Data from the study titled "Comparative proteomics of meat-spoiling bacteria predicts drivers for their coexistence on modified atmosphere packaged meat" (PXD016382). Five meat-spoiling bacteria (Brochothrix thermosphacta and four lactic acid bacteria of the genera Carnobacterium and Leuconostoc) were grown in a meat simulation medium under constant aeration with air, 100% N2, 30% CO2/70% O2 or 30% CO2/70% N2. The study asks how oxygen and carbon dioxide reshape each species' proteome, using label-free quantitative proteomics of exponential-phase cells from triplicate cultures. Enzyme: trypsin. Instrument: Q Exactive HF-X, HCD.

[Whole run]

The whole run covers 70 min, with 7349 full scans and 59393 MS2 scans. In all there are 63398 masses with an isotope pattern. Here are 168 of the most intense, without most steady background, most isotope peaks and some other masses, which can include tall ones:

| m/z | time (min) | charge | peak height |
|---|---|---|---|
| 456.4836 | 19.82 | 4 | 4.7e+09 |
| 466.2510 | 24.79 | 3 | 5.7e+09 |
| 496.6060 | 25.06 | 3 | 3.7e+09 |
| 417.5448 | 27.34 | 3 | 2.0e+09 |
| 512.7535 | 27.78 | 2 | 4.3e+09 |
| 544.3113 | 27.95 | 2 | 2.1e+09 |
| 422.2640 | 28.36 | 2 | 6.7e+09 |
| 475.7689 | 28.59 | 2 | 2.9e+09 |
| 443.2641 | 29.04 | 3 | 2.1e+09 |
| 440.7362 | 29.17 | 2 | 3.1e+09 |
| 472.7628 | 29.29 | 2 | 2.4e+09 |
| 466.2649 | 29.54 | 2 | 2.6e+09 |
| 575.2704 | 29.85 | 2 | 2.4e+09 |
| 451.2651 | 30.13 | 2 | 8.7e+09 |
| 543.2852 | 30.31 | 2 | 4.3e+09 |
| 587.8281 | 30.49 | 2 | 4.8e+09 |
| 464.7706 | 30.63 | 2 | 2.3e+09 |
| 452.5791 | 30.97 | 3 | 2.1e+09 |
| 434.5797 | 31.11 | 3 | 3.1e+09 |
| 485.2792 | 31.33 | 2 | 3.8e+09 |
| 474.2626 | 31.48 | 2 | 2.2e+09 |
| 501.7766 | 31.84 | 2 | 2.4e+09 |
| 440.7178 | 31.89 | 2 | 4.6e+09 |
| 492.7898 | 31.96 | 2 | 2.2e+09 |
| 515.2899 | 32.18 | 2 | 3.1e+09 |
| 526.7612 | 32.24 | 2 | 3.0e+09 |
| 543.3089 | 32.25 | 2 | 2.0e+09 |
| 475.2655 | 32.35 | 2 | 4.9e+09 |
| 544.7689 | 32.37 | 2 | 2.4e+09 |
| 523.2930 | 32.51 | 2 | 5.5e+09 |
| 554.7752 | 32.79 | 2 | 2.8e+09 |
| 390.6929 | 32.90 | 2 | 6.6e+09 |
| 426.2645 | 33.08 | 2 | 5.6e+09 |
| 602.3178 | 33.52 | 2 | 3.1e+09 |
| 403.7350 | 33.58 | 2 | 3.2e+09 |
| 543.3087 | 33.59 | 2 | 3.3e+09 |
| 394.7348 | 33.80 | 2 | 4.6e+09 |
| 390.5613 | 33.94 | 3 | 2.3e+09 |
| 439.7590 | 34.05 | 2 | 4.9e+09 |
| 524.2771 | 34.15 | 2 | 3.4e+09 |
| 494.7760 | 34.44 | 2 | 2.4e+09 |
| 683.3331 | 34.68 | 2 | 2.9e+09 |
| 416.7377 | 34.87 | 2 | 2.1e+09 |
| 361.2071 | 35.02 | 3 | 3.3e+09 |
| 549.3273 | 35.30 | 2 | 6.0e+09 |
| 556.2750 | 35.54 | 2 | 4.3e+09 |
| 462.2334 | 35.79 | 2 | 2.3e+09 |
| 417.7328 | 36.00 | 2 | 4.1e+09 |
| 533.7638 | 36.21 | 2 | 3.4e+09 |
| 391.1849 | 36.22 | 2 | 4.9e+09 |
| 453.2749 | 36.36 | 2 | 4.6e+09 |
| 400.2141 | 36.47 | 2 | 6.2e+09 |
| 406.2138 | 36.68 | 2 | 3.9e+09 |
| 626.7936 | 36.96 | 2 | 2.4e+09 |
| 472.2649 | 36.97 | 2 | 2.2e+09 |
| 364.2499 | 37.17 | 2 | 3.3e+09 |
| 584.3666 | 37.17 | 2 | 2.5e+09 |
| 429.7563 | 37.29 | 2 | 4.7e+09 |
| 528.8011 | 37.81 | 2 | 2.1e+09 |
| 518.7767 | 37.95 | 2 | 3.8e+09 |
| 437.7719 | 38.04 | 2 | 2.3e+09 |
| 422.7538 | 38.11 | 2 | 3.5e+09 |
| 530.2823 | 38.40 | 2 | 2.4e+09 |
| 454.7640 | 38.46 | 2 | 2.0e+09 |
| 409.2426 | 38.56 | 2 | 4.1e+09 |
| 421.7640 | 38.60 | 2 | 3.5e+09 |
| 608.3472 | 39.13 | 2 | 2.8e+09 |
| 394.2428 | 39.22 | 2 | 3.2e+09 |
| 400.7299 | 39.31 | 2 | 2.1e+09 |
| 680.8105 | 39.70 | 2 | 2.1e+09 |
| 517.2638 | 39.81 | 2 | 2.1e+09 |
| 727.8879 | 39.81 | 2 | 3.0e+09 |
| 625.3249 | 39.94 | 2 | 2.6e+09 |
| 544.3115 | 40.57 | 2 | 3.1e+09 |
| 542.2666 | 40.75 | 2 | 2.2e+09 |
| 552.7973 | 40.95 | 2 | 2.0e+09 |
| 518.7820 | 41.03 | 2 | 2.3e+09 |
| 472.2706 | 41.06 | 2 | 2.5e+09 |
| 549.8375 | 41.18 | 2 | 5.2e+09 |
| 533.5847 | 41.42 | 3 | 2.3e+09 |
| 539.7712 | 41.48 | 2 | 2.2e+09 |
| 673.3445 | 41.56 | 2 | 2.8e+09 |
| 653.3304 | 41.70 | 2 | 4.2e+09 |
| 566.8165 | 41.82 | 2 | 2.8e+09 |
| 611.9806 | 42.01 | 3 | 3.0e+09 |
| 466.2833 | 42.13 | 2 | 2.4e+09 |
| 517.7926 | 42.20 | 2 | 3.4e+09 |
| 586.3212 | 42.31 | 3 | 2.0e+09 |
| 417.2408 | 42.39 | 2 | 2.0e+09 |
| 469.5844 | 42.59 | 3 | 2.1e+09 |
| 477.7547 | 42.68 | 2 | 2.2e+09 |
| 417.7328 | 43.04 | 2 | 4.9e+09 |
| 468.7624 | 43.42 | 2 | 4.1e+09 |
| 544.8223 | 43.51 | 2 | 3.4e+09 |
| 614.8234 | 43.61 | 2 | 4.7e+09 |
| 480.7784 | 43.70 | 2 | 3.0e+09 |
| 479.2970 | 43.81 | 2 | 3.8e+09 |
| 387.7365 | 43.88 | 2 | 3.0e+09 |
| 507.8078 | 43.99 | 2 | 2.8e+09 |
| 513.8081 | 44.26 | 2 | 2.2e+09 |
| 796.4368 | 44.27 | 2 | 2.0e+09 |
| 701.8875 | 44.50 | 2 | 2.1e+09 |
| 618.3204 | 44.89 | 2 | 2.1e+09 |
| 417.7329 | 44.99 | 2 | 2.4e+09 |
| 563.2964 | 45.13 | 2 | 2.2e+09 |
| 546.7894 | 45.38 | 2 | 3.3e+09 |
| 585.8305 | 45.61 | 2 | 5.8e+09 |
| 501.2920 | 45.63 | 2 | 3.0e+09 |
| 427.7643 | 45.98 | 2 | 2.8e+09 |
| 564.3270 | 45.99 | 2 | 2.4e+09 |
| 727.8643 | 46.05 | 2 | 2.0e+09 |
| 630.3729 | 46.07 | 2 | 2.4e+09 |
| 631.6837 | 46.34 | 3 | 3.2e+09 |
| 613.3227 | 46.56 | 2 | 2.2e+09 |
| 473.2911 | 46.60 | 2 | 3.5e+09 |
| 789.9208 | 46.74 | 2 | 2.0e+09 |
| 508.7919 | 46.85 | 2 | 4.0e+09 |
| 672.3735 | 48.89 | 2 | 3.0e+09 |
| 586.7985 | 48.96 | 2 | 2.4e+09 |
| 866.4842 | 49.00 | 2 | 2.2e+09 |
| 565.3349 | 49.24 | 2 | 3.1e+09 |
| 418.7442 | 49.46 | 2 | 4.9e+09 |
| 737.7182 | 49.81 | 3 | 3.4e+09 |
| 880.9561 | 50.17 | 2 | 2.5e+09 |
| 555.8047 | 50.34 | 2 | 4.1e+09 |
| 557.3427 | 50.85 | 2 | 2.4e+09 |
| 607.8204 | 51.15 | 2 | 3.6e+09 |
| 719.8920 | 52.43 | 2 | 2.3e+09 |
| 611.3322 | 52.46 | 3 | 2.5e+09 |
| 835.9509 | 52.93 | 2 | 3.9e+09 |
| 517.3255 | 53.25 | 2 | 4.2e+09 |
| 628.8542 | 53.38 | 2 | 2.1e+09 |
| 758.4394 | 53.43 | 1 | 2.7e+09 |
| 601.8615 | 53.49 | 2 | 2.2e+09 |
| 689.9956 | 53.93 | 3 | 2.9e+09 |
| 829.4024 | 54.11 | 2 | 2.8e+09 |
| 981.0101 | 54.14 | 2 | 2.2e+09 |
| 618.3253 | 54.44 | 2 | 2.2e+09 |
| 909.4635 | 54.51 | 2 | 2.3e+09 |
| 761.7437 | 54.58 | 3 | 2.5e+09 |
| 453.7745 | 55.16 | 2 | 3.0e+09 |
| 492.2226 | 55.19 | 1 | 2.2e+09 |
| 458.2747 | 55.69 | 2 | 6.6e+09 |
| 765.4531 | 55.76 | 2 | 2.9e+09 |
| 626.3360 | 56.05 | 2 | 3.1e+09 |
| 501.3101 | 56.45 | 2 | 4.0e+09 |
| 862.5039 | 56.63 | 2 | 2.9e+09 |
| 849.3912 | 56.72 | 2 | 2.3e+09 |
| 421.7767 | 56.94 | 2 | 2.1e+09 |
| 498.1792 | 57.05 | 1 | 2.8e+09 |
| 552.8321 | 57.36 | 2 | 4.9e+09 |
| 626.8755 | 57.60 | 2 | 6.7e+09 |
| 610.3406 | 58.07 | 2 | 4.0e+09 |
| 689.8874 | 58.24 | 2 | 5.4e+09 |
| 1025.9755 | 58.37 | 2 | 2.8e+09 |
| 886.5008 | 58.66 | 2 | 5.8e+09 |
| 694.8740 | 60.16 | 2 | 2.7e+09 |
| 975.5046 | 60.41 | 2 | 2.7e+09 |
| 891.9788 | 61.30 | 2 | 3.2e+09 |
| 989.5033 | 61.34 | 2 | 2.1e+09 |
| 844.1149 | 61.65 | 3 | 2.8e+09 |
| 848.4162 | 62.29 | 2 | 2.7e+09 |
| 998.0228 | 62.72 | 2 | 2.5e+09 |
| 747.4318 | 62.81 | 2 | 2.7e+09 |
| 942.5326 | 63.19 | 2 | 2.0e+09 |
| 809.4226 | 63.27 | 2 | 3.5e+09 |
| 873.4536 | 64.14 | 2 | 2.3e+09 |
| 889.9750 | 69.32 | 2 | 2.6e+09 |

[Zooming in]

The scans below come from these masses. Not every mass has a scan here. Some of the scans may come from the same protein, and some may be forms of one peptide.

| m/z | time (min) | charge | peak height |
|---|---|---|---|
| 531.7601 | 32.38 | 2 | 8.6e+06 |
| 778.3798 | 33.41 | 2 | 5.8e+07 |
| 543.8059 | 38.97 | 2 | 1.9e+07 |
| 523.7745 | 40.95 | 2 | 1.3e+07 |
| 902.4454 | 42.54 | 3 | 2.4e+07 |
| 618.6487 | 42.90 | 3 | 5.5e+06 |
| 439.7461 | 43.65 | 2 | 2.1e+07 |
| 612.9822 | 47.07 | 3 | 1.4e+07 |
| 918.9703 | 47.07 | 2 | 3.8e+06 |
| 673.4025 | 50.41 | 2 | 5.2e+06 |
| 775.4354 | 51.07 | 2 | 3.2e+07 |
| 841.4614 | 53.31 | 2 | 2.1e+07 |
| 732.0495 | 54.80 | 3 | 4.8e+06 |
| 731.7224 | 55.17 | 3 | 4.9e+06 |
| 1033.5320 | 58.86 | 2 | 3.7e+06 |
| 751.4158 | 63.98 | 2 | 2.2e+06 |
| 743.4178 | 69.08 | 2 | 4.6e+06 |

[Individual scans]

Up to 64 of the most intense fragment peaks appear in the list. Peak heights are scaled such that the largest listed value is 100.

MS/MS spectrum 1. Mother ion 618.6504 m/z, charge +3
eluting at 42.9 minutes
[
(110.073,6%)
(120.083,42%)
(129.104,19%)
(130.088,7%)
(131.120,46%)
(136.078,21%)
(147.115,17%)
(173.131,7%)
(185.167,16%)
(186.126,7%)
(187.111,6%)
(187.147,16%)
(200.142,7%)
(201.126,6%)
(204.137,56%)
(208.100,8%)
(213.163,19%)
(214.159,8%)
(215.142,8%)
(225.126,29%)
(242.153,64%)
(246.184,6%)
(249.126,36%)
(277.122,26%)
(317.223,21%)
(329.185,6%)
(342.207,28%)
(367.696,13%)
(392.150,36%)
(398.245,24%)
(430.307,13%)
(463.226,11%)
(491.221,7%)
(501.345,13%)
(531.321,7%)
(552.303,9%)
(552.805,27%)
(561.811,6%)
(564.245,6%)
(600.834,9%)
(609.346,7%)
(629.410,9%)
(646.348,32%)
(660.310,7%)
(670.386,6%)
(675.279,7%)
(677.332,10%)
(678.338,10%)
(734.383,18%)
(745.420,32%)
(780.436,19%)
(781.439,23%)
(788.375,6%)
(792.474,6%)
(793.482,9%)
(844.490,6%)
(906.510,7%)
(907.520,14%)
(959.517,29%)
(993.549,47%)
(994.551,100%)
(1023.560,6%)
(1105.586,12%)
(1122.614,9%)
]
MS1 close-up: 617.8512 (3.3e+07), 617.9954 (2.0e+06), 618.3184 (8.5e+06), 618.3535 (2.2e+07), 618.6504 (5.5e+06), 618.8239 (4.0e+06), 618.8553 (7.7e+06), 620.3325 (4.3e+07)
Peptide: no confident match

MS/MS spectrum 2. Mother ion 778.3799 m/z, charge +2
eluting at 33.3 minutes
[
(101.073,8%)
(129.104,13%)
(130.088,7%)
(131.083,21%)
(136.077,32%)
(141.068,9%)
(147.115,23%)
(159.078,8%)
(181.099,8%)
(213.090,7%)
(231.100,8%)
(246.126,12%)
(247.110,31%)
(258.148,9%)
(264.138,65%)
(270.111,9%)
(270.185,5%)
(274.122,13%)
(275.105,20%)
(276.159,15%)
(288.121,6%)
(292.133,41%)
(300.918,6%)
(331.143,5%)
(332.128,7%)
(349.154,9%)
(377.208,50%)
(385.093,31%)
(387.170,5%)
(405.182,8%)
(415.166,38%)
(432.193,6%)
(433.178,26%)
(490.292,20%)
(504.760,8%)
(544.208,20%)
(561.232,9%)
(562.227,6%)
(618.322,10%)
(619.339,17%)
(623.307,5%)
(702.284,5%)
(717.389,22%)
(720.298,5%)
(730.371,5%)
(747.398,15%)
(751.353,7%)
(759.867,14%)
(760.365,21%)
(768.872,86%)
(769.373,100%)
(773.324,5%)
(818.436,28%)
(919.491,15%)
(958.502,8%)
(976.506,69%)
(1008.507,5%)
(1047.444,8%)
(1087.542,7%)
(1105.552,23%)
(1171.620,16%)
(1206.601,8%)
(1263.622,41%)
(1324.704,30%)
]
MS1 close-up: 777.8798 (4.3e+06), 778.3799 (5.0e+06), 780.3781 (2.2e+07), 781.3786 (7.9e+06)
Peptide: QYGTEGTAQEITEK with an M+1 precursor [high, 99%]
Source protein: Bifunctional oligoribonuclease/PAP phosphatase NrnA (KII88_03330, A0AB35FY30)
Ion assignments:
[
(101.073,8%) (a1)
(129.104,13%) (y1-H2O)
(130.088,7%) (y1-NH3)
(131.083,21%) (int. GT-CO)
(136.077,32%) (imm(Y))
(141.068,9%) (int. GT-H2O)
(147.115,23%) (y1)
(159.078,8%) (int. GT)
(181.099,8%) (?)
(213.090,7%) (int. TE-H2O)
(231.100,8%) (int. TE)
(246.126,12%) (?)
(247.110,31%) (?)
(258.148,9%) (y2-H2O)
(264.138,65%) (a2)
(270.111,9%) (int. GTE-H2O)
(270.185,5%) (?)
(274.122,13%) (b2-H2O)
(275.105,20%) (b2-NH3)
(276.159,15%) (y2)
(288.121,6%) (int. GTE)
(292.133,41%) (b2)
(300.918,6%) (?)
(331.143,5%) (b3-H2O)
(332.128,7%) (b3-NH3)
(349.154,9%) (b3)
(377.208,50%) (y3)
(385.093,31%) (?)
(387.170,5%) (?)
(405.182,8%) (?)
(415.166,38%) (?)
(432.193,6%) (b4-H2O)
(433.178,26%) (b4-NH3)
(490.292,20%) (y4)
(504.760,8%) (?)
(544.208,20%) (?)
(561.232,9%) (b5-H2O)
(562.227,6%) (b5-NH3)
(618.322,10%) (?)
(619.339,17%) (y5)
(623.307,5%) (y12-H2O^2+)
(702.284,5%) (?)
(717.389,22%) (?)
(720.298,5%) (b7-NH3)
(730.371,5%) (y6-NH3)
(747.398,15%) (y6)
(751.353,7%) (?)
(759.867,14%) (?)
(760.365,21%) (?)
(768.872,86%) (p-H2O^2+)
(769.373,100%) (p-H2O^2+ isotope)
(773.324,5%) (?)
(818.436,28%) (y7)
(919.491,15%) (y8)
(958.502,8%) (y9-H2O)
(976.506,69%) (y9)
(1008.507,5%) (?)
(1047.444,8%) (b10-H2O)
(1087.542,7%) (y10-H2O)
(1105.552,23%) (y10)
(1171.620,16%) (?)
(1206.601,8%) (y11)
(1263.622,41%) (y12)
(1324.704,30%) (?)
]

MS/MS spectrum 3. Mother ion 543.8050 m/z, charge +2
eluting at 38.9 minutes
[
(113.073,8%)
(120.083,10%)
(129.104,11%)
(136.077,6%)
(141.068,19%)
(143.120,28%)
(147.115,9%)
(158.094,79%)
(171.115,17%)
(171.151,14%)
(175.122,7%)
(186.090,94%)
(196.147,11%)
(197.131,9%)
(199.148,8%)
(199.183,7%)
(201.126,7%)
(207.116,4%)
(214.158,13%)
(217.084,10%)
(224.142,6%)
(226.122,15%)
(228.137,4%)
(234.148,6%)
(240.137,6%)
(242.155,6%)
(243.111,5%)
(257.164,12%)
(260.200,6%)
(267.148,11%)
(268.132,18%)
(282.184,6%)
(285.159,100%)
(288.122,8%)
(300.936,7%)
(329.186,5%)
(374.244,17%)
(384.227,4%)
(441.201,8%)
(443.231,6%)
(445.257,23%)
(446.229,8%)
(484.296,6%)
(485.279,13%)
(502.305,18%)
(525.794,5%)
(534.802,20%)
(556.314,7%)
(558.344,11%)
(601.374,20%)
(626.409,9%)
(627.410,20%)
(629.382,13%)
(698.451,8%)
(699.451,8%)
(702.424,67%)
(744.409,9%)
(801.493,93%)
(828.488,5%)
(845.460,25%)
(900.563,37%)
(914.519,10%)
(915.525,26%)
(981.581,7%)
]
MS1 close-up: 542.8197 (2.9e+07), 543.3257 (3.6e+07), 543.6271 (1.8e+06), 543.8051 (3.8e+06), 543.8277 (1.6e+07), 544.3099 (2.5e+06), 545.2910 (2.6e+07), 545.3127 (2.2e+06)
Peptide: QLTDAIGVNR [high, 99%]
Source protein: Ribosomal protein L7Ae family protein (C122C_0313, A0ABP2B296)
Ion assignments:
[
(113.073,8%) (?)
(120.083,10%) (?)
(129.104,11%) (?)
(136.077,6%) (?)
(141.068,19%) (?)
(143.120,28%) (?)
(147.115,9%) (?)
(158.094,79%) (y1-NH3)
(171.115,17%) (?)
(171.151,14%) (?)
(175.122,7%) (y1)
(186.090,94%) (?)
(196.147,11%) (?)
(197.131,9%) (?)
(199.148,8%) (?)
(199.183,7%) (?)
(201.126,7%) (?)
(207.116,4%) (?)
(214.158,13%) (a2)
(217.084,10%) (?)
(224.142,6%) (b2-H2O)
(226.122,15%) (?)
(228.137,4%) (?)
(234.148,6%) (?)
(240.137,6%) (?)
(242.155,6%) (b2)
(243.111,5%) (?)
(257.164,12%) (?)
(260.200,6%) (?)
(267.148,11%) (?)
(268.132,18%) (?)
(282.184,6%) (?)
(285.159,100%) (?)
(288.122,8%) (?)
(300.936,7%) (?)
(329.186,5%) (?)
(374.244,17%) (?)
(384.227,4%) (?)
(441.201,8%) (b4-NH3)
(443.231,6%) (?)
(445.257,23%) (y4)
(446.229,8%) (?)
(484.296,6%) (?)
(485.279,13%) (?)
(502.305,18%) (?)
(525.794,5%) (?)
(534.802,20%) (p-H2O^2+)
(556.314,7%) (?)
(558.344,11%) (y5)
(601.374,20%) (?)
(626.409,9%) (?)
(627.410,20%) (?)
(629.382,13%) (y6)
(698.451,8%) (?)
(699.451,8%) (?)
(702.424,67%) (?)
(744.409,9%) (y7)
(801.493,93%) (?)
(828.488,5%) (?)
(845.460,25%) (y8)
(900.563,37%) (?)
(914.519,10%) (?)
(915.525,26%) (?)
(981.581,7%) (?)
]
Likely also present: NAVVTVQNLK/2 at m/z 543.33, with 147.115 is y1, 186.090 is b2, 260.200 is y2, 285.159 is b3, 374.244 is y3, 384.227 is b4, 485.279 is b5, 502.305 is y4, 601.374 is y5, 702.424 is y6, 801.493 is y7, 900.563 is y8

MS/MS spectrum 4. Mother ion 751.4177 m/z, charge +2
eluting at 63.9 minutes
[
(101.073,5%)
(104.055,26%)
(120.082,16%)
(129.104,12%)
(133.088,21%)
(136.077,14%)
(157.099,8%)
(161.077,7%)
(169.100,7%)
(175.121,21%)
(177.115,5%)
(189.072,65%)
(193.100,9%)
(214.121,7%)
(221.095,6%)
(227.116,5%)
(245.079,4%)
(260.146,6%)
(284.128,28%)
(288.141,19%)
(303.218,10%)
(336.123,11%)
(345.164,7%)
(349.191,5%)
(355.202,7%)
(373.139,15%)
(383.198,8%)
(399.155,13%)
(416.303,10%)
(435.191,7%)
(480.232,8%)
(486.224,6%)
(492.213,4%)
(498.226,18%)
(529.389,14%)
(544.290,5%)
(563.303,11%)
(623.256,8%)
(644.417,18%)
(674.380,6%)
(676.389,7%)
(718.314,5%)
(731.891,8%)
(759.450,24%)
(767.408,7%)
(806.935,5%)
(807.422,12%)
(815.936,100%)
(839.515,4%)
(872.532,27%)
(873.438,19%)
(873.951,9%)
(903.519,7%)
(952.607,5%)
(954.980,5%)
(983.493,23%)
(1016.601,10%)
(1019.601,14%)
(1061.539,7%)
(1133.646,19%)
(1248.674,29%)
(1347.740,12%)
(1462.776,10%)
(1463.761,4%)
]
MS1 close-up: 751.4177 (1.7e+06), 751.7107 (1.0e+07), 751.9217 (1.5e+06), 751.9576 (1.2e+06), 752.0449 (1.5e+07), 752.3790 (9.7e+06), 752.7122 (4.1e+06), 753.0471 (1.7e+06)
Peptide: DEQILNLLGLAM(+15.99)R [fairly high, 90%]
Source protein: Ribosomal protein L7Ae family protein (C122C_0313, A0ABP2B296)
Ion assignments:
[
(101.073,5%) (imm(Q))
(104.055,26%) (imm(M))
(120.082,16%) (?)
(129.104,12%) (?)
(133.088,21%) (?)
(136.077,14%) (?)
(157.099,8%) (?)
(161.077,7%) (?)
(169.100,7%) (?)
(175.121,21%) (y1)
(177.115,5%) (?)
(189.072,65%) (?)
(193.100,9%) (?)
(214.121,7%) (?)
(221.095,6%) (?)
(227.116,5%) (?)
(245.079,4%) (b2)
(260.146,6%) (?)
(284.128,28%) (?)
(288.141,19%) (?)
(303.218,10%) (?)
(336.123,11%) (?)
(345.164,7%) (?)
(349.191,5%) (?)
(355.202,7%) (?)
(373.139,15%) (b3)
(383.198,8%) (?)
(399.155,13%) (?)
(416.303,10%) (?)
(435.191,7%) (?)
(480.232,8%) (?)
(486.224,6%) (b4)
(492.213,4%) (?)
(498.226,18%) (?)
(529.389,14%) (?)
(544.290,5%) (?)
(563.303,11%) (y5)
(623.256,8%) (?)
(644.417,18%) (?)
(674.380,6%) (?)
(676.389,7%) (y6)
(718.314,5%) (?)
(731.891,8%) (?)
(759.450,24%) (?)
(767.408,7%) (?)
(806.935,5%) (?)
(807.422,12%) (?)
(815.936,100%) (?)
(839.515,4%) (y8-CH4SO)
(872.532,27%) (?)
(873.438,19%) (?)
(873.951,9%) (?)
(903.519,7%) (y8)
(952.607,5%) (y9-CH4SO)
(954.980,5%) (?)
(983.493,23%) (?)
(1016.601,10%) (y9)
(1019.601,14%) (?)
(1061.539,7%) (?)
(1133.646,19%) (?)
(1248.674,29%) (?)
(1347.740,12%) (?)
(1462.776,10%) (?)
(1463.761,4%) (?)
]

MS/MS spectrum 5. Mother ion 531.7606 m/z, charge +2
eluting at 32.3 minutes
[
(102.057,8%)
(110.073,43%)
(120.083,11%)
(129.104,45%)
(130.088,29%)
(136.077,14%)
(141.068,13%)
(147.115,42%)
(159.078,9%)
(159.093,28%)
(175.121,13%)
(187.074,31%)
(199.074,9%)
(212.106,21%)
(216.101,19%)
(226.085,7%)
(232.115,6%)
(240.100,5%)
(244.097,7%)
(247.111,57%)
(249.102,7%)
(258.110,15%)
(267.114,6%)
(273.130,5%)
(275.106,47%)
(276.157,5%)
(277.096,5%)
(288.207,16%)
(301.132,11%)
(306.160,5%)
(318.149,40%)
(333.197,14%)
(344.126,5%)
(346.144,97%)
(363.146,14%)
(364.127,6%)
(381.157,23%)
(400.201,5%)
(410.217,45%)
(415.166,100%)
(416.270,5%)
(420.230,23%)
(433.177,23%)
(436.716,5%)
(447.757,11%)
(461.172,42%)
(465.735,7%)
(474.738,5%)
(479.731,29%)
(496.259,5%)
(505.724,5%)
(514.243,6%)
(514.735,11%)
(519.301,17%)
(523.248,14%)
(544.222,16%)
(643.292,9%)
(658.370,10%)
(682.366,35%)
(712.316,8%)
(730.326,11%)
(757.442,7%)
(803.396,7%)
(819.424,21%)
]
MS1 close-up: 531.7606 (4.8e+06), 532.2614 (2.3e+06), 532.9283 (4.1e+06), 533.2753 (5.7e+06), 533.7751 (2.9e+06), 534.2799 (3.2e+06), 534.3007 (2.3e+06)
Peptide: NEHYVSWK [high, 99%]
Source protein: Zinc ABC transporter, periplasmic-binding protein ZnuA (C122C_1712, A0ABM9V8D1)
Ion assignments:
[
(102.057,8%) (imm(E))
(110.073,43%) (imm(H))
(120.083,11%) (?)
(129.104,45%) (y1-H2O)
(130.088,29%) (y1-NH3)
(136.077,14%) (imm(Y))
(141.068,13%) (?)
(147.115,42%) (y1)
(159.078,9%) (?)
(159.093,28%) (imm(W))
(175.121,13%) (?)
(187.074,31%) (?)
(199.074,9%) (?)
(212.106,21%) (?)
(216.101,19%) (a2)
(226.085,7%) (b2-H2O)
(232.115,6%) (?)
(240.100,5%) (?)
(244.097,7%) (b2)
(247.111,57%) (?)
(249.102,7%) (?)
(258.110,15%) (?)
(267.114,6%) (?)
(273.130,5%) (?)
(275.106,47%) (?)
(276.157,5%) (?)
(277.096,5%) (?)
(288.207,16%) (?)
(301.132,11%) (?)
(306.160,5%) (?)
(318.149,40%) (?)
(333.197,14%) (y2)
(344.126,5%) (?)
(346.144,97%) (?)
(363.146,14%) (b3-H2O)
(364.127,6%) (b3-NH3)
(381.157,23%) (b3)
(400.201,5%) (int. HYV)
(410.217,45%) (y6^2+)
(415.166,100%) (?)
(416.270,5%) (?)
(420.230,23%) (y3)
(433.177,23%) (?)
(436.716,5%) (?)
(447.757,11%) (?)
(461.172,42%) (?)
(465.735,7%) (y7-H2O^2+)
(474.738,5%) (y7^2+)
(479.731,29%) (?)
(496.259,5%) (?)
(505.724,5%) (?)
(514.243,6%) (?)
(514.735,11%) (?)
(519.301,17%) (y4)
(523.248,14%) (p-NH3^2+)
(544.222,16%) (b4)
(643.292,9%) (b5)
(658.370,10%) (?)
(682.366,35%) (y5)
(712.316,8%) (b6-H2O)
(730.326,11%) (b6)
(757.442,7%) (?)
(803.396,7%) (?)
(819.424,21%) (y6)
]

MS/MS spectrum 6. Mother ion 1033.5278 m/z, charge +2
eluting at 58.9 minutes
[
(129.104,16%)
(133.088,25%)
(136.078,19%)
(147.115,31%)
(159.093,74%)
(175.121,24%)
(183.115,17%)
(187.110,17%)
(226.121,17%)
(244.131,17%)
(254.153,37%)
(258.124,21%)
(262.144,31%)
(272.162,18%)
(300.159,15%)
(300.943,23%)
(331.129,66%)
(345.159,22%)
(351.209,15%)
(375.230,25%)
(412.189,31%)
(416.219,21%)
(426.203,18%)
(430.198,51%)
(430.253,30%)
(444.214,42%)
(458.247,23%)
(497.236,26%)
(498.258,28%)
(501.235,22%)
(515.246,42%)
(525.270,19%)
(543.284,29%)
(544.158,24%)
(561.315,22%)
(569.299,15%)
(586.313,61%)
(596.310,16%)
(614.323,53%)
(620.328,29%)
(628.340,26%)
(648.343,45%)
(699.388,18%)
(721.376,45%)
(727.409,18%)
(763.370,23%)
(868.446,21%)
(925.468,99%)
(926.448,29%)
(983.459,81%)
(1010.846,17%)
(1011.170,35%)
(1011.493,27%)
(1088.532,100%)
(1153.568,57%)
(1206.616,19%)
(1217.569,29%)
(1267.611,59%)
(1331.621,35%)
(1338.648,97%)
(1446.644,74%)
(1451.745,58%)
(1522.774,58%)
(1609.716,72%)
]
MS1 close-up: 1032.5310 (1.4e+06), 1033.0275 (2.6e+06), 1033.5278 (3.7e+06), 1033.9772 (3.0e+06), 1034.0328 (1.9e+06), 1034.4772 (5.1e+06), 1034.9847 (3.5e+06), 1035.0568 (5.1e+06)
Peptide: VSGADIALANGLGYDSWLDK with an M+1 precursor [high, 99%]
Source protein: Zinc ABC transporter, periplasmic-binding protein ZnuA (C122C_1712, A0ABM9V8D1)
Ion assignments:
[
(129.104,16%) (y1-H2O)
(133.088,25%) (?)
(136.078,19%) (imm(Y))
(147.115,31%) (y1)
(159.093,74%) (imm(W))
(175.121,24%) (?)
(183.115,17%) (?)
(187.110,17%) (b2)
(226.121,17%) (b3-H2O)
(244.131,17%) (b3)
(254.153,37%) (?)
(258.124,21%) (?)
(262.144,31%) (y2)
(272.162,18%) (?)
(300.159,15%) (int. ADI)
(300.943,23%) (?)
(331.129,66%) (int. SGAD)
(345.159,22%) (?)
(351.209,15%) (?)
(375.230,25%) (y3)
(412.189,31%) (b5-H2O)
(416.219,21%) (?)
(426.203,18%) (?)
(430.198,51%) (b5)
(430.253,30%) (?)
(444.214,42%) (?)
(458.247,23%) (?)
(497.236,26%) (?)
(498.258,28%) (?)
(501.235,22%) (?)
(515.246,42%) (?)
(525.270,19%) (b6-H2O)
(543.284,29%) (b6)
(544.158,24%) (?)
(561.315,22%) (y4)
(569.299,15%) (?)
(586.313,61%) (?)
(596.310,16%) (b7-H2O)
(614.323,53%) (b7)
(620.328,29%) (?)
(628.340,26%) (?)
(648.343,45%) (y5)
(699.388,18%) (?)
(721.376,45%) (?)
(727.409,18%) (b8)
(763.370,23%) (y6)
(868.446,21%) (?)
(925.468,99%) (?)
(926.448,29%) (?)
(983.459,81%) (y8)
(1010.846,17%) (?)
(1011.170,35%) (?)
(1011.493,27%) (?)
(1088.532,100%) (?)
(1153.568,57%) (y10)
(1206.616,19%) (?)
(1217.569,29%) (?)
(1267.611,59%) (y11)
(1331.621,35%) (?)
(1338.648,97%) (y12)
(1446.644,74%) (?)
(1451.745,58%) (y13)
(1522.774,58%) (y14)
(1609.716,72%) (?)
]

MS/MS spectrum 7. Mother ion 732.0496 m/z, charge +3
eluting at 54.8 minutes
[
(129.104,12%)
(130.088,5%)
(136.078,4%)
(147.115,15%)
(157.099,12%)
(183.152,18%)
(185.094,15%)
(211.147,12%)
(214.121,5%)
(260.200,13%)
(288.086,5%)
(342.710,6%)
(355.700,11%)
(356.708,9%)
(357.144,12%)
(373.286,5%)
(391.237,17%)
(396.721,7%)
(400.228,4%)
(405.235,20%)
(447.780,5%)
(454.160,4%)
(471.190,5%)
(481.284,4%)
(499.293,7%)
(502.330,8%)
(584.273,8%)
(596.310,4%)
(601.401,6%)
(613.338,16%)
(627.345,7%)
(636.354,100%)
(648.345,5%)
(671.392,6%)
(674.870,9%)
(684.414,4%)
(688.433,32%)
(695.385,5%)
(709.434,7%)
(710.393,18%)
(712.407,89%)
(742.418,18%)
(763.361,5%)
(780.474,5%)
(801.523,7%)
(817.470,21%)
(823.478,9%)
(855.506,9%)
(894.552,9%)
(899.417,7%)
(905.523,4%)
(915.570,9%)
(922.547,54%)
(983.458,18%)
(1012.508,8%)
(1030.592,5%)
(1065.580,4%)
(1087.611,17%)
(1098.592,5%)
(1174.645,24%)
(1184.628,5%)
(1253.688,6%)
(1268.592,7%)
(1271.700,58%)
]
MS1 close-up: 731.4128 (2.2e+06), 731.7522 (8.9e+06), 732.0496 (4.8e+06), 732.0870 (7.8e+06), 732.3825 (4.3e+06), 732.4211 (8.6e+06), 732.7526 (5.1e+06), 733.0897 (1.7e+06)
Peptide: KVSGADIALAN(+0.98)GLGYDSWLDK [fairly high, 90%]
Source protein: Zinc ABC transporter, periplasmic-binding protein ZnuA (C122C_1712, A0ABM9V8D1)
Ion assignments:
[
(129.104,12%) (y1-H2O)
(130.088,5%) (y1-NH3)
(136.078,4%) (imm(Y))
(147.115,15%) (y1)
(157.099,12%) (?)
(183.152,18%) (?)
(185.094,15%) (?)
(211.147,12%) (b2-NH3)
(214.121,5%) (?)
(260.200,13%) (?)
(288.086,5%) (?)
(342.710,6%) (?)
(355.700,11%) (?)
(356.708,9%) (?)
(357.144,12%) (?)
(373.286,5%) (?)
(391.237,17%) (?)
(396.721,7%) (?)
(400.228,4%) (?)
(405.235,20%) (?)
(447.780,5%) (?)
(454.160,4%) (?)
(471.190,5%) (?)
(481.284,4%) (?)
(499.293,7%) (?)
(502.330,8%) (?)
(584.273,8%) (?)
(596.310,4%) (?)
(601.401,6%) (?)
(613.338,16%) (?)
(627.345,7%) (?)
(636.354,100%) (?)
(648.345,5%) (y5)
(671.392,6%) (?)
(674.870,9%) (?)
(684.414,4%) (?)
(688.433,32%) (?)
(695.385,5%) (?)
(709.434,7%) (?)
(710.393,18%) (?)
(712.407,89%) (?)
(742.418,18%) (b8)
(763.361,5%) (?)
(780.474,5%) (?)
(801.523,7%) (?)
(817.470,21%) (?)
(823.478,9%) (?)
(855.506,9%) (b9)
(894.552,9%) (?)
(899.417,7%) (?)
(905.523,4%) (?)
(915.570,9%) (?)
(922.547,54%) (?)
(983.458,18%) (y8)
(1012.508,8%) (?)
(1030.592,5%) (?)
(1065.580,4%) (?)
(1087.611,17%) (?)
(1098.592,5%) (b12)
(1174.645,24%) (?)
(1184.628,5%) (?)
(1253.688,6%) (?)
(1268.592,7%) (y11)
(1271.700,58%) (?)
]

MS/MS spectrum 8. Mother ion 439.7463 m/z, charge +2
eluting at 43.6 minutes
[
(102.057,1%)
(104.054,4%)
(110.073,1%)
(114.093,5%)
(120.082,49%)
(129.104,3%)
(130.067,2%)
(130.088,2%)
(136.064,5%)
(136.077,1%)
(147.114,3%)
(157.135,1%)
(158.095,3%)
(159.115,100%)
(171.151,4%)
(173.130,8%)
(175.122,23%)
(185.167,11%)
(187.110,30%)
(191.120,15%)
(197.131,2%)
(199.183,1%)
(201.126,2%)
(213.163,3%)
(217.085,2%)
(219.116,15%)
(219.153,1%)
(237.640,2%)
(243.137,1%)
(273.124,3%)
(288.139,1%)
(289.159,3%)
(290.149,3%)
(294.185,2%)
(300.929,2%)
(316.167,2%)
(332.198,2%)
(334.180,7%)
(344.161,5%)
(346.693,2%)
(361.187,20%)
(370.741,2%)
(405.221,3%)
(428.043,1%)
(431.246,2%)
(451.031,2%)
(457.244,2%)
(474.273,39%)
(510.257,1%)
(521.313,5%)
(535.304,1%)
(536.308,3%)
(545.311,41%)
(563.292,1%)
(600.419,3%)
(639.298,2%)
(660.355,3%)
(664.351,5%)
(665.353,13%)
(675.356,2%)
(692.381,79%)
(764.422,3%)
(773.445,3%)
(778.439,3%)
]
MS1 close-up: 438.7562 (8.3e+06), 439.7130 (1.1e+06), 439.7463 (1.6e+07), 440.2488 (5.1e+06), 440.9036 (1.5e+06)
Peptide: SVFAIADR [high, 99%]
Source protein: Ribosomal protein L7Ae family protein (C122C_0313, A0ABP2B296)
Ion assignments:
[
(102.057,1%) (?)
(104.054,4%) (?)
(110.073,1%) (?)
(114.093,5%) (?)
(120.082,49%) (imm(F))
(129.104,3%) (?)
(130.067,2%) (?)
(130.088,2%) (?)
(136.064,5%) (?)
(136.077,1%) (?)
(147.114,3%) (?)
(157.135,1%) (?)
(158.095,3%) (y1-NH3)
(159.115,100%) (a2)
(171.151,4%) (?)
(173.130,8%) (?)
(175.122,23%) (y1)
(185.167,11%) (?)
(187.110,30%) (b2)
(191.120,15%) (int. FA-CO)
(197.131,2%) (?)
(199.183,1%) (?)
(201.126,2%) (?)
(213.163,3%) (?)
(217.085,2%) (?)
(219.116,15%) (int. FA)
(219.153,1%) (?)
(237.640,2%) (y4^2+)
(243.137,1%) (?)
(273.124,3%) (y2-NH3)
(288.139,1%) (?)
(289.159,3%) (?)
(290.149,3%) (y2)
(294.185,2%) (?)
(300.929,2%) (?)
(316.167,2%) (b3-H2O)
(332.198,2%) (int. FAI)
(334.180,7%) (b3)
(344.161,5%) (y3-NH3)
(346.693,2%) (y6^2+)
(361.187,20%) (y3)
(370.741,2%) (?)
(405.221,3%) (b4)
(428.043,1%) (?)
(431.246,2%) (?)
(451.031,2%) (?)
(457.244,2%) (y4-NH3)
(474.273,39%) (y4)
(510.257,1%) (?)
(521.313,5%) (?)
(535.304,1%) (?)
(536.308,3%) (?)
(545.311,41%) (y5)
(563.292,1%) (?)
(600.419,3%) (?)
(639.298,2%) (?)
(660.355,3%) (?)
(664.351,5%) (?)
(665.353,13%) (?)
(675.356,2%) (y6-NH3)
(692.381,79%) (y6)
(764.422,3%) (?)
(773.445,3%) (y7-H2O)
(778.439,3%) (?)
]

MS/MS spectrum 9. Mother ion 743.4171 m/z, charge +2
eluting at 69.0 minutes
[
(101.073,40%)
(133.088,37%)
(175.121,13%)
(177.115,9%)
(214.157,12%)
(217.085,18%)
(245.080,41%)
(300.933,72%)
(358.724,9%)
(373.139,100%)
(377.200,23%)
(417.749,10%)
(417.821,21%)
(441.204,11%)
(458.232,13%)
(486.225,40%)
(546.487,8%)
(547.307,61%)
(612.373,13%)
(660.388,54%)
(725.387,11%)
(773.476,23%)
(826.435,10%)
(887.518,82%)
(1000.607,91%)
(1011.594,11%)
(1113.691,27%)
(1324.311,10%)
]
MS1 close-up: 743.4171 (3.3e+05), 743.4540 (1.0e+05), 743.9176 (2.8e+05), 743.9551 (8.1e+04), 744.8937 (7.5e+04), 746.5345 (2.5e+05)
Relative to scan 4, the neutral mass is about 16.00 Da lighter. Shared peaks include scan 4's b2, b3, b4 and y1. Shifted by that mass: that scan's y5 to 547.307, y6 to 660.388, y8 to 887.518, y9 to 1000.607.
Peptide: DEQILNLLGLAMR [high, 99%]
Source protein: Ribosomal protein L7Ae family protein (C122C_0313, A0ABP2B296)
Ion assignments:
[
(101.073,40%) (imm(Q))
(133.088,37%) (?)
(175.121,13%) (y1)
(177.115,9%) (?)
(214.157,12%) (?)
(217.085,18%) (a2)
(245.080,41%) (b2)
(300.933,72%) (?)
(358.724,9%) (?)
(373.139,100%) (b3)
(377.200,23%) (y3)
(417.749,10%) (?)
(417.821,21%) (?)
(441.204,11%) (?)
(458.232,13%) (a4)
(486.225,40%) (b4)
(546.487,8%) (?)
(547.307,61%) (y5)
(612.373,13%) (?)
(660.388,54%) (y6)
(725.387,11%) (?)
(773.476,23%) (y7)
(826.435,10%) (b7)
(887.518,82%) (y8)
(1000.607,91%) (y9)
(1011.594,11%) (?)
(1113.691,27%) (y10)
(1324.311,10%) (?)
]

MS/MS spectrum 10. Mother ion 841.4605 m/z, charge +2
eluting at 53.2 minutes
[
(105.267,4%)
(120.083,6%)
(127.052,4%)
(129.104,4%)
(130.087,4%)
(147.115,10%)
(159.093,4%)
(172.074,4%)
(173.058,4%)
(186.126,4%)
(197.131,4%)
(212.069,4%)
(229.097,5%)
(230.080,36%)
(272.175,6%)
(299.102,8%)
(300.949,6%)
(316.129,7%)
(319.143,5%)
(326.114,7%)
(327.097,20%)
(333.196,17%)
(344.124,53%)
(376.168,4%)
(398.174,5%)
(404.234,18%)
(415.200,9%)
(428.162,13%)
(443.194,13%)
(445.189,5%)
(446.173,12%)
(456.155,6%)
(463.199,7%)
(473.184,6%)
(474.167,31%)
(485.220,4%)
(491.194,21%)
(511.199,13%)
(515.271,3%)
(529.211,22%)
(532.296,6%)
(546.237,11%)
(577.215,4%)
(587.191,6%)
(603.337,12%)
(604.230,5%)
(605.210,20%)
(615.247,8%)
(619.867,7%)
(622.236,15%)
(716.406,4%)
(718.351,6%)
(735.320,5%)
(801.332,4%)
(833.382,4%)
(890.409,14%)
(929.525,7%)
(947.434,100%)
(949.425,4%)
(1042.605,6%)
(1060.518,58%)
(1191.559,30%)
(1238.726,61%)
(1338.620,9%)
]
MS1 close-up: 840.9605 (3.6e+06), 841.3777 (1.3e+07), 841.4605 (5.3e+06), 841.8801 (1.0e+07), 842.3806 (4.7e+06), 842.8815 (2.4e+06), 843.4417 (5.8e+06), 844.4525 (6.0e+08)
Peptide: DNNVPVINVTETIPR with an M+1 precursor [fairly high, 85%] or other [very low, 15%]
Source protein: Zinc ABC transporter, periplasmic-binding protein ZnuA (C122C_1712, A0ABM9V8D1)
Ion assignments:
[
(105.267,4%) (?)
(120.083,6%) (?)
(127.052,4%) (?)
(129.104,4%) (?)
(130.087,4%) (?)
(147.115,10%) (?)
(159.093,4%) (?)
(172.074,4%) (?)
(173.058,4%) (?)
(186.126,4%) (?)
(197.131,4%) (?)
(212.069,4%) (b2-H2O)
(229.097,5%) (?)
(230.080,36%) (b2)
(272.175,6%) (y2)
(299.102,8%) (?)
(300.949,6%) (?)
(316.129,7%) (a3)
(319.143,5%) (?)
(326.114,7%) (b3-H2O)
(327.097,20%) (b3-NH3)
(333.196,17%) (?)
(344.124,53%) (b3)
(376.168,4%) (?)
(398.174,5%) (?)
(404.234,18%) (?)
(415.200,9%) (a4)
(428.162,13%) (?)
(443.194,13%) (b4)
(445.189,5%) (?)
(446.173,12%) (?)
(456.155,6%) (?)
(463.199,7%) (?)
(473.184,6%) (?)
(474.167,31%) (?)
(485.220,4%) (?)
(491.194,21%) (?)
(511.199,13%) (?)
(515.271,3%) (?)
(529.211,22%) (?)
(532.296,6%) (?)
(546.237,11%) (?)
(577.215,4%) (?)
(587.191,6%) (?)
(603.337,12%) (?)
(604.230,5%) (?)
(605.210,20%) (?)
(615.247,8%) (?)
(619.867,7%) (y11^2+)
(622.236,15%) (?)
(716.406,4%) (y6)
(718.351,6%) (?)
(735.320,5%) (?)
(801.332,4%) (?)
(833.382,4%) (?)
(890.409,14%) (?)
(929.525,7%) (y8)
(947.434,100%) (?)
(949.425,4%) (?)
(1042.605,6%) (y9)
(1060.518,58%) (?)
(1191.559,30%) (?)
(1238.726,61%) (y11)
(1338.620,9%) (?)
]

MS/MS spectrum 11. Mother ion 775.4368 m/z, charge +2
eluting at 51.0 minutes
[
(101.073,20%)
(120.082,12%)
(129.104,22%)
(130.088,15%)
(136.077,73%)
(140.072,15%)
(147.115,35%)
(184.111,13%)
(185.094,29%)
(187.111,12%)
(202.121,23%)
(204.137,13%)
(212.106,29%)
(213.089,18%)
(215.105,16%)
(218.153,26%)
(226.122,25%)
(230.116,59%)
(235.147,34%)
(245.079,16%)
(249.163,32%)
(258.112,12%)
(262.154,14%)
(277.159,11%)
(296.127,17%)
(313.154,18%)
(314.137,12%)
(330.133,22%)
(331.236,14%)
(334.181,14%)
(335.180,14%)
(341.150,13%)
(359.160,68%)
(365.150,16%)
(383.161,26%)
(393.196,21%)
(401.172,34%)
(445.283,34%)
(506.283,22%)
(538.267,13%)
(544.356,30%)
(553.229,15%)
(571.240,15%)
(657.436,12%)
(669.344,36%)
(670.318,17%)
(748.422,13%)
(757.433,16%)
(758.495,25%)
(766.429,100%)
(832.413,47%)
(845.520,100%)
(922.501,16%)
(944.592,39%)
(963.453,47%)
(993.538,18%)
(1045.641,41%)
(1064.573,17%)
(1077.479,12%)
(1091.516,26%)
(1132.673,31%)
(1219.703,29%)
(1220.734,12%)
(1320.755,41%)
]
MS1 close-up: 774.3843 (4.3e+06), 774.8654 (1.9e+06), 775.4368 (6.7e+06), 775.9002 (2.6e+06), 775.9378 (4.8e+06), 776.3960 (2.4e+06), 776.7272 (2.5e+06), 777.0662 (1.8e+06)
Peptide: QTTSSTVSTLVNLAK [low, 50%] or QTTSSTVSTIVNLAK [low, 50%]
Source protein: Zinc ABC transporter, periplasmic-binding protein ZnuA (C122C_1712, A0ABM9V8D1)
Ion assignments (first sequence):
[
(101.073,20%) (a1)
(120.082,12%) (?)
(129.104,22%) (y1-H2O)
(130.088,15%) (y1-NH3)
(136.077,73%) (?)
(140.072,15%) (?)
(147.115,35%) (y1)
(184.111,13%) (?)
(185.094,29%) (?)
(187.111,12%) (int. VS)
(202.121,23%) (a2)
(204.137,13%) (?)
(212.106,29%) (b2-H2O)
(213.089,18%) (b2-NH3)
(215.105,16%) (?)
(218.153,26%) (y2)
(226.122,25%) (?)
(230.116,59%) (b2)
(235.147,34%) (?)
(245.079,16%) (?)
(249.163,32%) (?)
(258.112,12%) (?)
(262.154,14%) (?)
(277.159,11%) (?)
(296.127,17%) (?)
(313.154,18%) (b3-H2O)
(314.137,12%) (b3-NH3)
(330.133,22%) (?)
(331.236,14%) (y3)
(334.181,14%) (?)
(335.180,14%) (?)
(341.150,13%) (?)
(359.160,68%) (?)
(365.150,16%) (?)
(383.161,26%) (?)
(393.196,21%) (?)
(401.172,34%) (b4-NH3)
(445.283,34%) (y4)
(506.283,22%) (?)
(538.267,13%) (?)
(544.356,30%) (y5)
(553.229,15%) (?)
(571.240,15%) (?)
(657.436,12%) (y6)
(669.344,36%) (?)
(670.318,17%) (?)
(748.422,13%) (?)
(757.433,16%) (?)
(758.495,25%) (y7)
(766.429,100%) (p-H2O^2+)
(832.413,47%) (?)
(845.520,100%) (y8)
(922.501,16%) (?)
(944.592,39%) (y9)
(963.453,47%) (?)
(993.538,18%) (?)
(1045.641,41%) (y10)
(1064.573,17%) (?)
(1077.479,12%) (?)
(1091.516,26%) (?)
(1132.673,31%) (y11)
(1219.703,29%) (y12)
(1220.734,12%) (?)
(1320.755,41%) (y13)
]
Likely also present: AESAQAAFEDAVITK/2 at m/z 775.90, with 359.160 is b4, 922.501 is y8, 993.538 is y9, 1064.573 is y10

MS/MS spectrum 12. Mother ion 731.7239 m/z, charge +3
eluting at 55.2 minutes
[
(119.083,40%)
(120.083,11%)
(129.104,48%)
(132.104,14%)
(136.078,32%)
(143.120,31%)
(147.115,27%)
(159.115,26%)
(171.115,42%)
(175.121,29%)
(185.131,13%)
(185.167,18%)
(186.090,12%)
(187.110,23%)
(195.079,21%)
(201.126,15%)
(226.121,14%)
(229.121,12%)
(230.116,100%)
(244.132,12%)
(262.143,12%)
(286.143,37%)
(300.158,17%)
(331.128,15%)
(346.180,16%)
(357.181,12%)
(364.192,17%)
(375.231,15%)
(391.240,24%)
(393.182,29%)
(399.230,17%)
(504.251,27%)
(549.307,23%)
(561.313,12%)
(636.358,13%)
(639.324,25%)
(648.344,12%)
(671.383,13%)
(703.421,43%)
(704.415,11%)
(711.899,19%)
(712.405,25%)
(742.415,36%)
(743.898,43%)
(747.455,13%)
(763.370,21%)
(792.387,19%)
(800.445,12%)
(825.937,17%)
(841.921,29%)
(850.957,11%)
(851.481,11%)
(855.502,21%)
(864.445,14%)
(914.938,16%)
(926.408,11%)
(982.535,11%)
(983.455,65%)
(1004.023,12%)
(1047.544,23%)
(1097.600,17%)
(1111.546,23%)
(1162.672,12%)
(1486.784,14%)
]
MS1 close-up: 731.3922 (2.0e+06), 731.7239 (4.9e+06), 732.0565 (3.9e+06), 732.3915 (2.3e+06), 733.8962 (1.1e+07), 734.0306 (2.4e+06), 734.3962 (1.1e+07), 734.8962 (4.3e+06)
Compared with scan 7, this peptide measures about 0.98 Da lighter. The peaks in common include that scan's b8, b9, y1, y5 and y8. Shifted by that mass: scan 7's b12 to 1097.600.
Peptide: KVSGADIALANGLGYDSWLDK [high, 99%]
Source protein: Zinc ABC transporter, periplasmic-binding protein ZnuA (C122C_1712, A0ABM9V8D1)
Ion assignments:
[
(119.083,40%) (?)
(120.083,11%) (?)
(129.104,48%) (y1-H2O)
(132.104,14%) (?)
(136.078,32%) (imm(Y))
(143.120,31%) (?)
(147.115,27%) (y1)
(159.115,26%) (?)
(171.115,42%) (?)
(175.121,29%) (?)
(185.131,13%) (?)
(185.167,18%) (?)
(186.090,12%) (?)
(187.110,23%) (?)
(195.079,21%) (?)
(201.126,15%) (?)
(226.121,14%) (?)
(229.121,12%) (?)
(230.116,100%) (?)
(244.132,12%) (y2-H2O)
(262.143,12%) (y2)
(286.143,37%) (?)
(300.158,17%) (int. ADI)
(331.128,15%) (int. SGAD)
(346.180,16%) (?)
(357.181,12%) (int. GADI)
(364.192,17%) (?)
(375.231,15%) (y3)
(391.240,24%) (?)
(393.182,29%) (?)
(399.230,17%) (?)
(504.251,27%) (?)
(549.307,23%) (b12^2+)
(561.313,12%) (y4)
(636.358,13%) (?)
(639.324,25%) (?)
(648.344,12%) (y5)
(671.383,13%) (b7)
(703.421,43%) (?)
(704.415,11%) (?)
(711.899,19%) (?)
(712.405,25%) (?)
(742.415,36%) (b8)
(743.898,43%) (?)
(747.455,13%) (?)
(763.370,21%) (y6)
(792.387,19%) (?)
(800.445,12%) (?)
(825.937,17%) (?)
(841.921,29%) (?)
(850.957,11%) (?)
(851.481,11%) (?)
(855.502,21%) (b9)
(864.445,14%) (?)
(914.938,16%) (?)
(926.408,11%) (?)
(982.535,11%) (?)
(983.455,65%) (y8)
(1004.023,12%) (?)
(1047.544,23%) (?)
(1097.600,17%) (b12)
(1111.546,23%) (?)
(1162.672,12%) (?)
(1486.784,14%) (?)
]

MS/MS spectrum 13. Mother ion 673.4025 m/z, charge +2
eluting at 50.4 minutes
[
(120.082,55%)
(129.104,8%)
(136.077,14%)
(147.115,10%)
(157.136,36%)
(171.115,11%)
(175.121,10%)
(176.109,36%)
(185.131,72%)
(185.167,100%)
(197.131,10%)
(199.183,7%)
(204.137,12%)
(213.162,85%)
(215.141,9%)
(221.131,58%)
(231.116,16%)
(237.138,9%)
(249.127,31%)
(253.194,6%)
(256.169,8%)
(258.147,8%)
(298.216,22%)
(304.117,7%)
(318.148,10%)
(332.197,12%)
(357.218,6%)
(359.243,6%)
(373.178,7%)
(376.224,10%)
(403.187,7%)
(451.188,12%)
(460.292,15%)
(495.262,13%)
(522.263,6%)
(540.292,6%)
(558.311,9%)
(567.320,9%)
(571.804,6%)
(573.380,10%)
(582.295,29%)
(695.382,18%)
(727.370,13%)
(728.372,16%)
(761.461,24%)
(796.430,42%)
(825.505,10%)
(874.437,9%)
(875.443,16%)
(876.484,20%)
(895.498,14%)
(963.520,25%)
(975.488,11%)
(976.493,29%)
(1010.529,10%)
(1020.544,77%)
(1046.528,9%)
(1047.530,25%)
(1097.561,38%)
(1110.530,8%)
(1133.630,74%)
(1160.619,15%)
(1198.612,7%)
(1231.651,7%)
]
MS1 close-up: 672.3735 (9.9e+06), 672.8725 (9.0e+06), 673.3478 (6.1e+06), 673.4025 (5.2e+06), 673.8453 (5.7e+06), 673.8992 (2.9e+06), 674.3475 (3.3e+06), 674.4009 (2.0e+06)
Peptide: LVLGSDSTLTAIR [fairly high, 90%]
Source protein: Ribosomal protein L7Ae family protein (C122C_0313, A0ABP2B296)
Ion assignments:
[
(120.082,55%) (?)
(129.104,8%) (?)
(136.077,14%) (?)
(147.115,10%) (?)
(157.136,36%) (?)
(171.115,11%) (?)
(175.121,10%) (y1)
(176.109,36%) (?)
(185.131,72%) (?)
(185.167,100%) (a2)
(197.131,10%) (?)
(199.183,7%) (?)
(204.137,12%) (?)
(213.162,85%) (b2)
(215.141,9%) (?)
(221.131,58%) (?)
(231.116,16%) (?)
(237.138,9%) (?)
(249.127,31%) (?)
(253.194,6%) (?)
(256.169,8%) (?)
(258.147,8%) (int. LGS)
(298.216,22%) (?)
(304.117,7%) (int. DST)
(318.148,10%) (?)
(332.197,12%) (?)
(357.218,6%) (int. VLGS)
(359.243,6%) (y3)
(373.178,7%) (int. LGSD)
(376.224,10%) (?)
(403.187,7%) (?)
(451.188,12%) (?)
(460.292,15%) (y4)
(495.262,13%) (?)
(522.263,6%) (?)
(540.292,6%) (?)
(558.311,9%) (y11-H2O^2+)
(567.320,9%) (y11^2+)
(571.804,6%) (?)
(573.380,10%) (y5)
(582.295,29%) (?)
(695.382,18%) (?)
(727.370,13%) (?)
(728.372,16%) (?)
(761.461,24%) (y7)
(796.430,42%) (?)
(825.505,10%) (?)
(874.437,9%) (?)
(875.443,16%) (?)
(876.484,20%) (y8)
(895.498,14%) (?)
(963.520,25%) (y9)
(975.488,11%) (?)
(976.493,29%) (?)
(1010.529,10%) (?)
(1020.544,77%) (y10)
(1046.528,9%) (?)
(1047.530,25%) (?)
(1097.561,38%) (?)
(1110.530,8%) (?)
(1133.630,74%) (y11)
(1160.619,15%) (?)
(1198.612,7%) (?)
(1231.651,7%) (?)
]
Likely also present: FTSDVTLSYQGK/2 at m/z 673.34, with 147.115 is y1, 204.137 is y2, 249.127 is b2, 332.197 is y3, 451.188 is b4, 495.262 is y4, 582.295 is y5, 695.382 is y6, 796.430 is y7, 895.498 is y8, 1010.529 is y9, 1097.561 is y10, 1198.612 is y11

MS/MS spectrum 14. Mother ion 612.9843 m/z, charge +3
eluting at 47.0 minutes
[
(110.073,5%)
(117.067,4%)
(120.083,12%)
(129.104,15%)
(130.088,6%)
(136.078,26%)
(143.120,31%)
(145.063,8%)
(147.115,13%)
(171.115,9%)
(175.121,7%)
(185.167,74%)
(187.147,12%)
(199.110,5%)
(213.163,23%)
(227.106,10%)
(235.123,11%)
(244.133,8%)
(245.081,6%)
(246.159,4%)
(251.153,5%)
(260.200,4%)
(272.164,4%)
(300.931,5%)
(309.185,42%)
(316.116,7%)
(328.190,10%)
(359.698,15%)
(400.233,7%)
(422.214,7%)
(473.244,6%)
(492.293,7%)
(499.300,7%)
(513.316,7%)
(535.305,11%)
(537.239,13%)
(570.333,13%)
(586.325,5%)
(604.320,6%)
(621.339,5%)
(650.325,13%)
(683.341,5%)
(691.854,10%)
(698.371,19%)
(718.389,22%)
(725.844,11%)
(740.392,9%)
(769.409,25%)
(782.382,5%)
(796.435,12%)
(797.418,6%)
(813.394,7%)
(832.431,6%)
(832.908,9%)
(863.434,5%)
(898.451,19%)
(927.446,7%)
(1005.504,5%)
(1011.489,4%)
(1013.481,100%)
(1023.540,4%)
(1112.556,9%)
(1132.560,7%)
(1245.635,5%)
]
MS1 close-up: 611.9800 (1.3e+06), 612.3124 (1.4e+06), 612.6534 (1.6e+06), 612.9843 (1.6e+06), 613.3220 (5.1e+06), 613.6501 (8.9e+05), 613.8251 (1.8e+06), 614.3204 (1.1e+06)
Peptide: SGVNPHLWNNPETMIK [high, 99%]
Source protein: Zinc ABC transporter, periplasmic-binding protein ZnuA (C122C_1712, A0ABM9V8D1)
Ion assignments:
[
(110.073,5%) (imm(H))
(117.067,4%) (a2)
(120.083,12%) (?)
(129.104,15%) (y1-H2O)
(130.088,6%) (y1-NH3)
(136.078,26%) (?)
(143.120,31%) (?)
(145.063,8%) (b2)
(147.115,13%) (y1)
(171.115,9%) (?)
(175.121,7%) (?)
(185.167,74%) (?)
(187.147,12%) (?)
(199.110,5%) (?)
(213.163,23%) (?)
(227.106,10%) (?)
(235.123,11%) (?)
(244.133,8%) (b3)
(245.081,6%) (?)
(246.159,4%) (?)
(251.153,5%) (?)
(260.200,4%) (y2)
(272.164,4%) (?)
(300.931,5%) (?)
(309.185,42%) (?)
(316.116,7%) (?)
(328.190,10%) (?)
(359.698,15%) (y6^2+)
(400.233,7%) (?)
(422.214,7%) (?)
(473.244,6%) (?)
(492.293,7%) (y4)
(499.300,7%) (?)
(513.316,7%) (?)
(535.305,11%) (?)
(537.239,13%) (?)
(570.333,13%) (?)
(586.325,5%) (?)
(604.320,6%) (?)
(621.339,5%) (y5)
(650.325,13%) (?)
(683.341,5%) (y11-NH3^2+)
(691.854,10%) (y11^2+)
(698.371,19%) (?)
(718.389,22%) (y6)
(725.844,11%) (?)
(740.392,9%) (y12^2+)
(769.409,25%) (?)
(782.382,5%) (?)
(796.435,12%) (?)
(797.418,6%) (?)
(813.394,7%) (?)
(832.431,6%) (y7)
(832.908,9%) (?)
(863.434,5%) (?)
(898.451,19%) (?)
(927.446,7%) (?)
(1005.504,5%) (b9)
(1011.489,4%) (?)
(1013.481,100%) (?)
(1023.540,4%) (?)
(1112.556,9%) (?)
(1132.560,7%) (y9)
(1245.635,5%) (y10)
]
Likely also present: LVDEAYNFVR/2 at m/z 613.32, with 175.121 is y1, 213.163 is b2, 328.190 is b3, 535.305 is y4, 698.371 is y5, 769.409 is y6, 898.451 is y7, 1013.481 is y8, 1112.556 is y9

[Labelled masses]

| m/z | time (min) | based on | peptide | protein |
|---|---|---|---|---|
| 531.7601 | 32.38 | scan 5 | NEHYVSWK | Zinc ABC transporter, periplasmic-binding protein ZnuA (A0ABM9V8D1) |
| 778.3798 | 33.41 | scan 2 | QYGTEGTAQEITEK with an M+1 precursor | Bifunctional oligoribonuclease/PAP phosphatase NrnA (A0AB35FY30) |
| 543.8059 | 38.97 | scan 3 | QLTDAIGVNR | Ribosomal protein L7Ae family protein (A0ABP2B296) |
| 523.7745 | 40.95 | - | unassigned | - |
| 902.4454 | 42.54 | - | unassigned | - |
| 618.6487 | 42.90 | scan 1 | unassigned | - |
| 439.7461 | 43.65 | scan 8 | SVFAIADR | Ribosomal protein L7Ae family protein (A0ABP2B296) |
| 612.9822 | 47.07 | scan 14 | SGVNPHLWNNPETMIK | Zinc ABC transporter, periplasmic-binding protein ZnuA (A0ABM9V8D1) |
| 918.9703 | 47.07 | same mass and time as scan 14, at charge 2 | SGVNPHLWNNPETMIK | Zinc ABC transporter, periplasmic-binding protein ZnuA (A0ABM9V8D1) |
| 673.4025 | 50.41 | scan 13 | LVLGSDSTLTAIR | Ribosomal protein L7Ae family protein (A0ABP2B296) |
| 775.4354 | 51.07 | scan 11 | QTTSSTVSTLVNLAK (I or L uncertain) | Zinc ABC transporter, periplasmic-binding protein ZnuA (A0ABM9V8D1) |
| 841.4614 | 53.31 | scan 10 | DNNVPVINVTETIPR with an M+1 precursor | Zinc ABC transporter, periplasmic-binding protein ZnuA (A0ABM9V8D1) |
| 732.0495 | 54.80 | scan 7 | KVSGADIALAN(+0.98)GLGYDSWLDK | Zinc ABC transporter, periplasmic-binding protein ZnuA (A0ABM9V8D1) |
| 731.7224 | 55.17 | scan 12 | KVSGADIALANGLGYDSWLDK | Zinc ABC transporter, periplasmic-binding protein ZnuA (A0ABM9V8D1) |
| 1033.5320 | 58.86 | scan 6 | VSGADIALANGLGYDSWLDK with an M+1 precursor | Zinc ABC transporter, periplasmic-binding protein ZnuA (A0ABM9V8D1) |
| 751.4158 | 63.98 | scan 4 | DEQILNLLGLAM(+15.99)R | Ribosomal protein L7Ae family protein (A0ABP2B296) |
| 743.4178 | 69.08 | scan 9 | DEQILNLLGLAMR | Ribosomal protein L7Ae family protein (A0ABP2B296) |

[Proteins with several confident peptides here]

- Scans 3, 4, 8, 9 and 13: 4 peptides of Ribosomal protein L7Ae family protein (C122C_0313, A0ABP2B296). These scans cover residues 6-18, 22-34 and 74-91 of its 107 residues.
- Scans 5, 6, 7, 10, 11, 12 and 14: 6 peptides of Zinc ABC transporter, periplasmic-binding protein ZnuA (C122C_1712, A0ABM9V8D1). These scans cover residues 79-99, 121-136 and 244-281 of its 293 residues.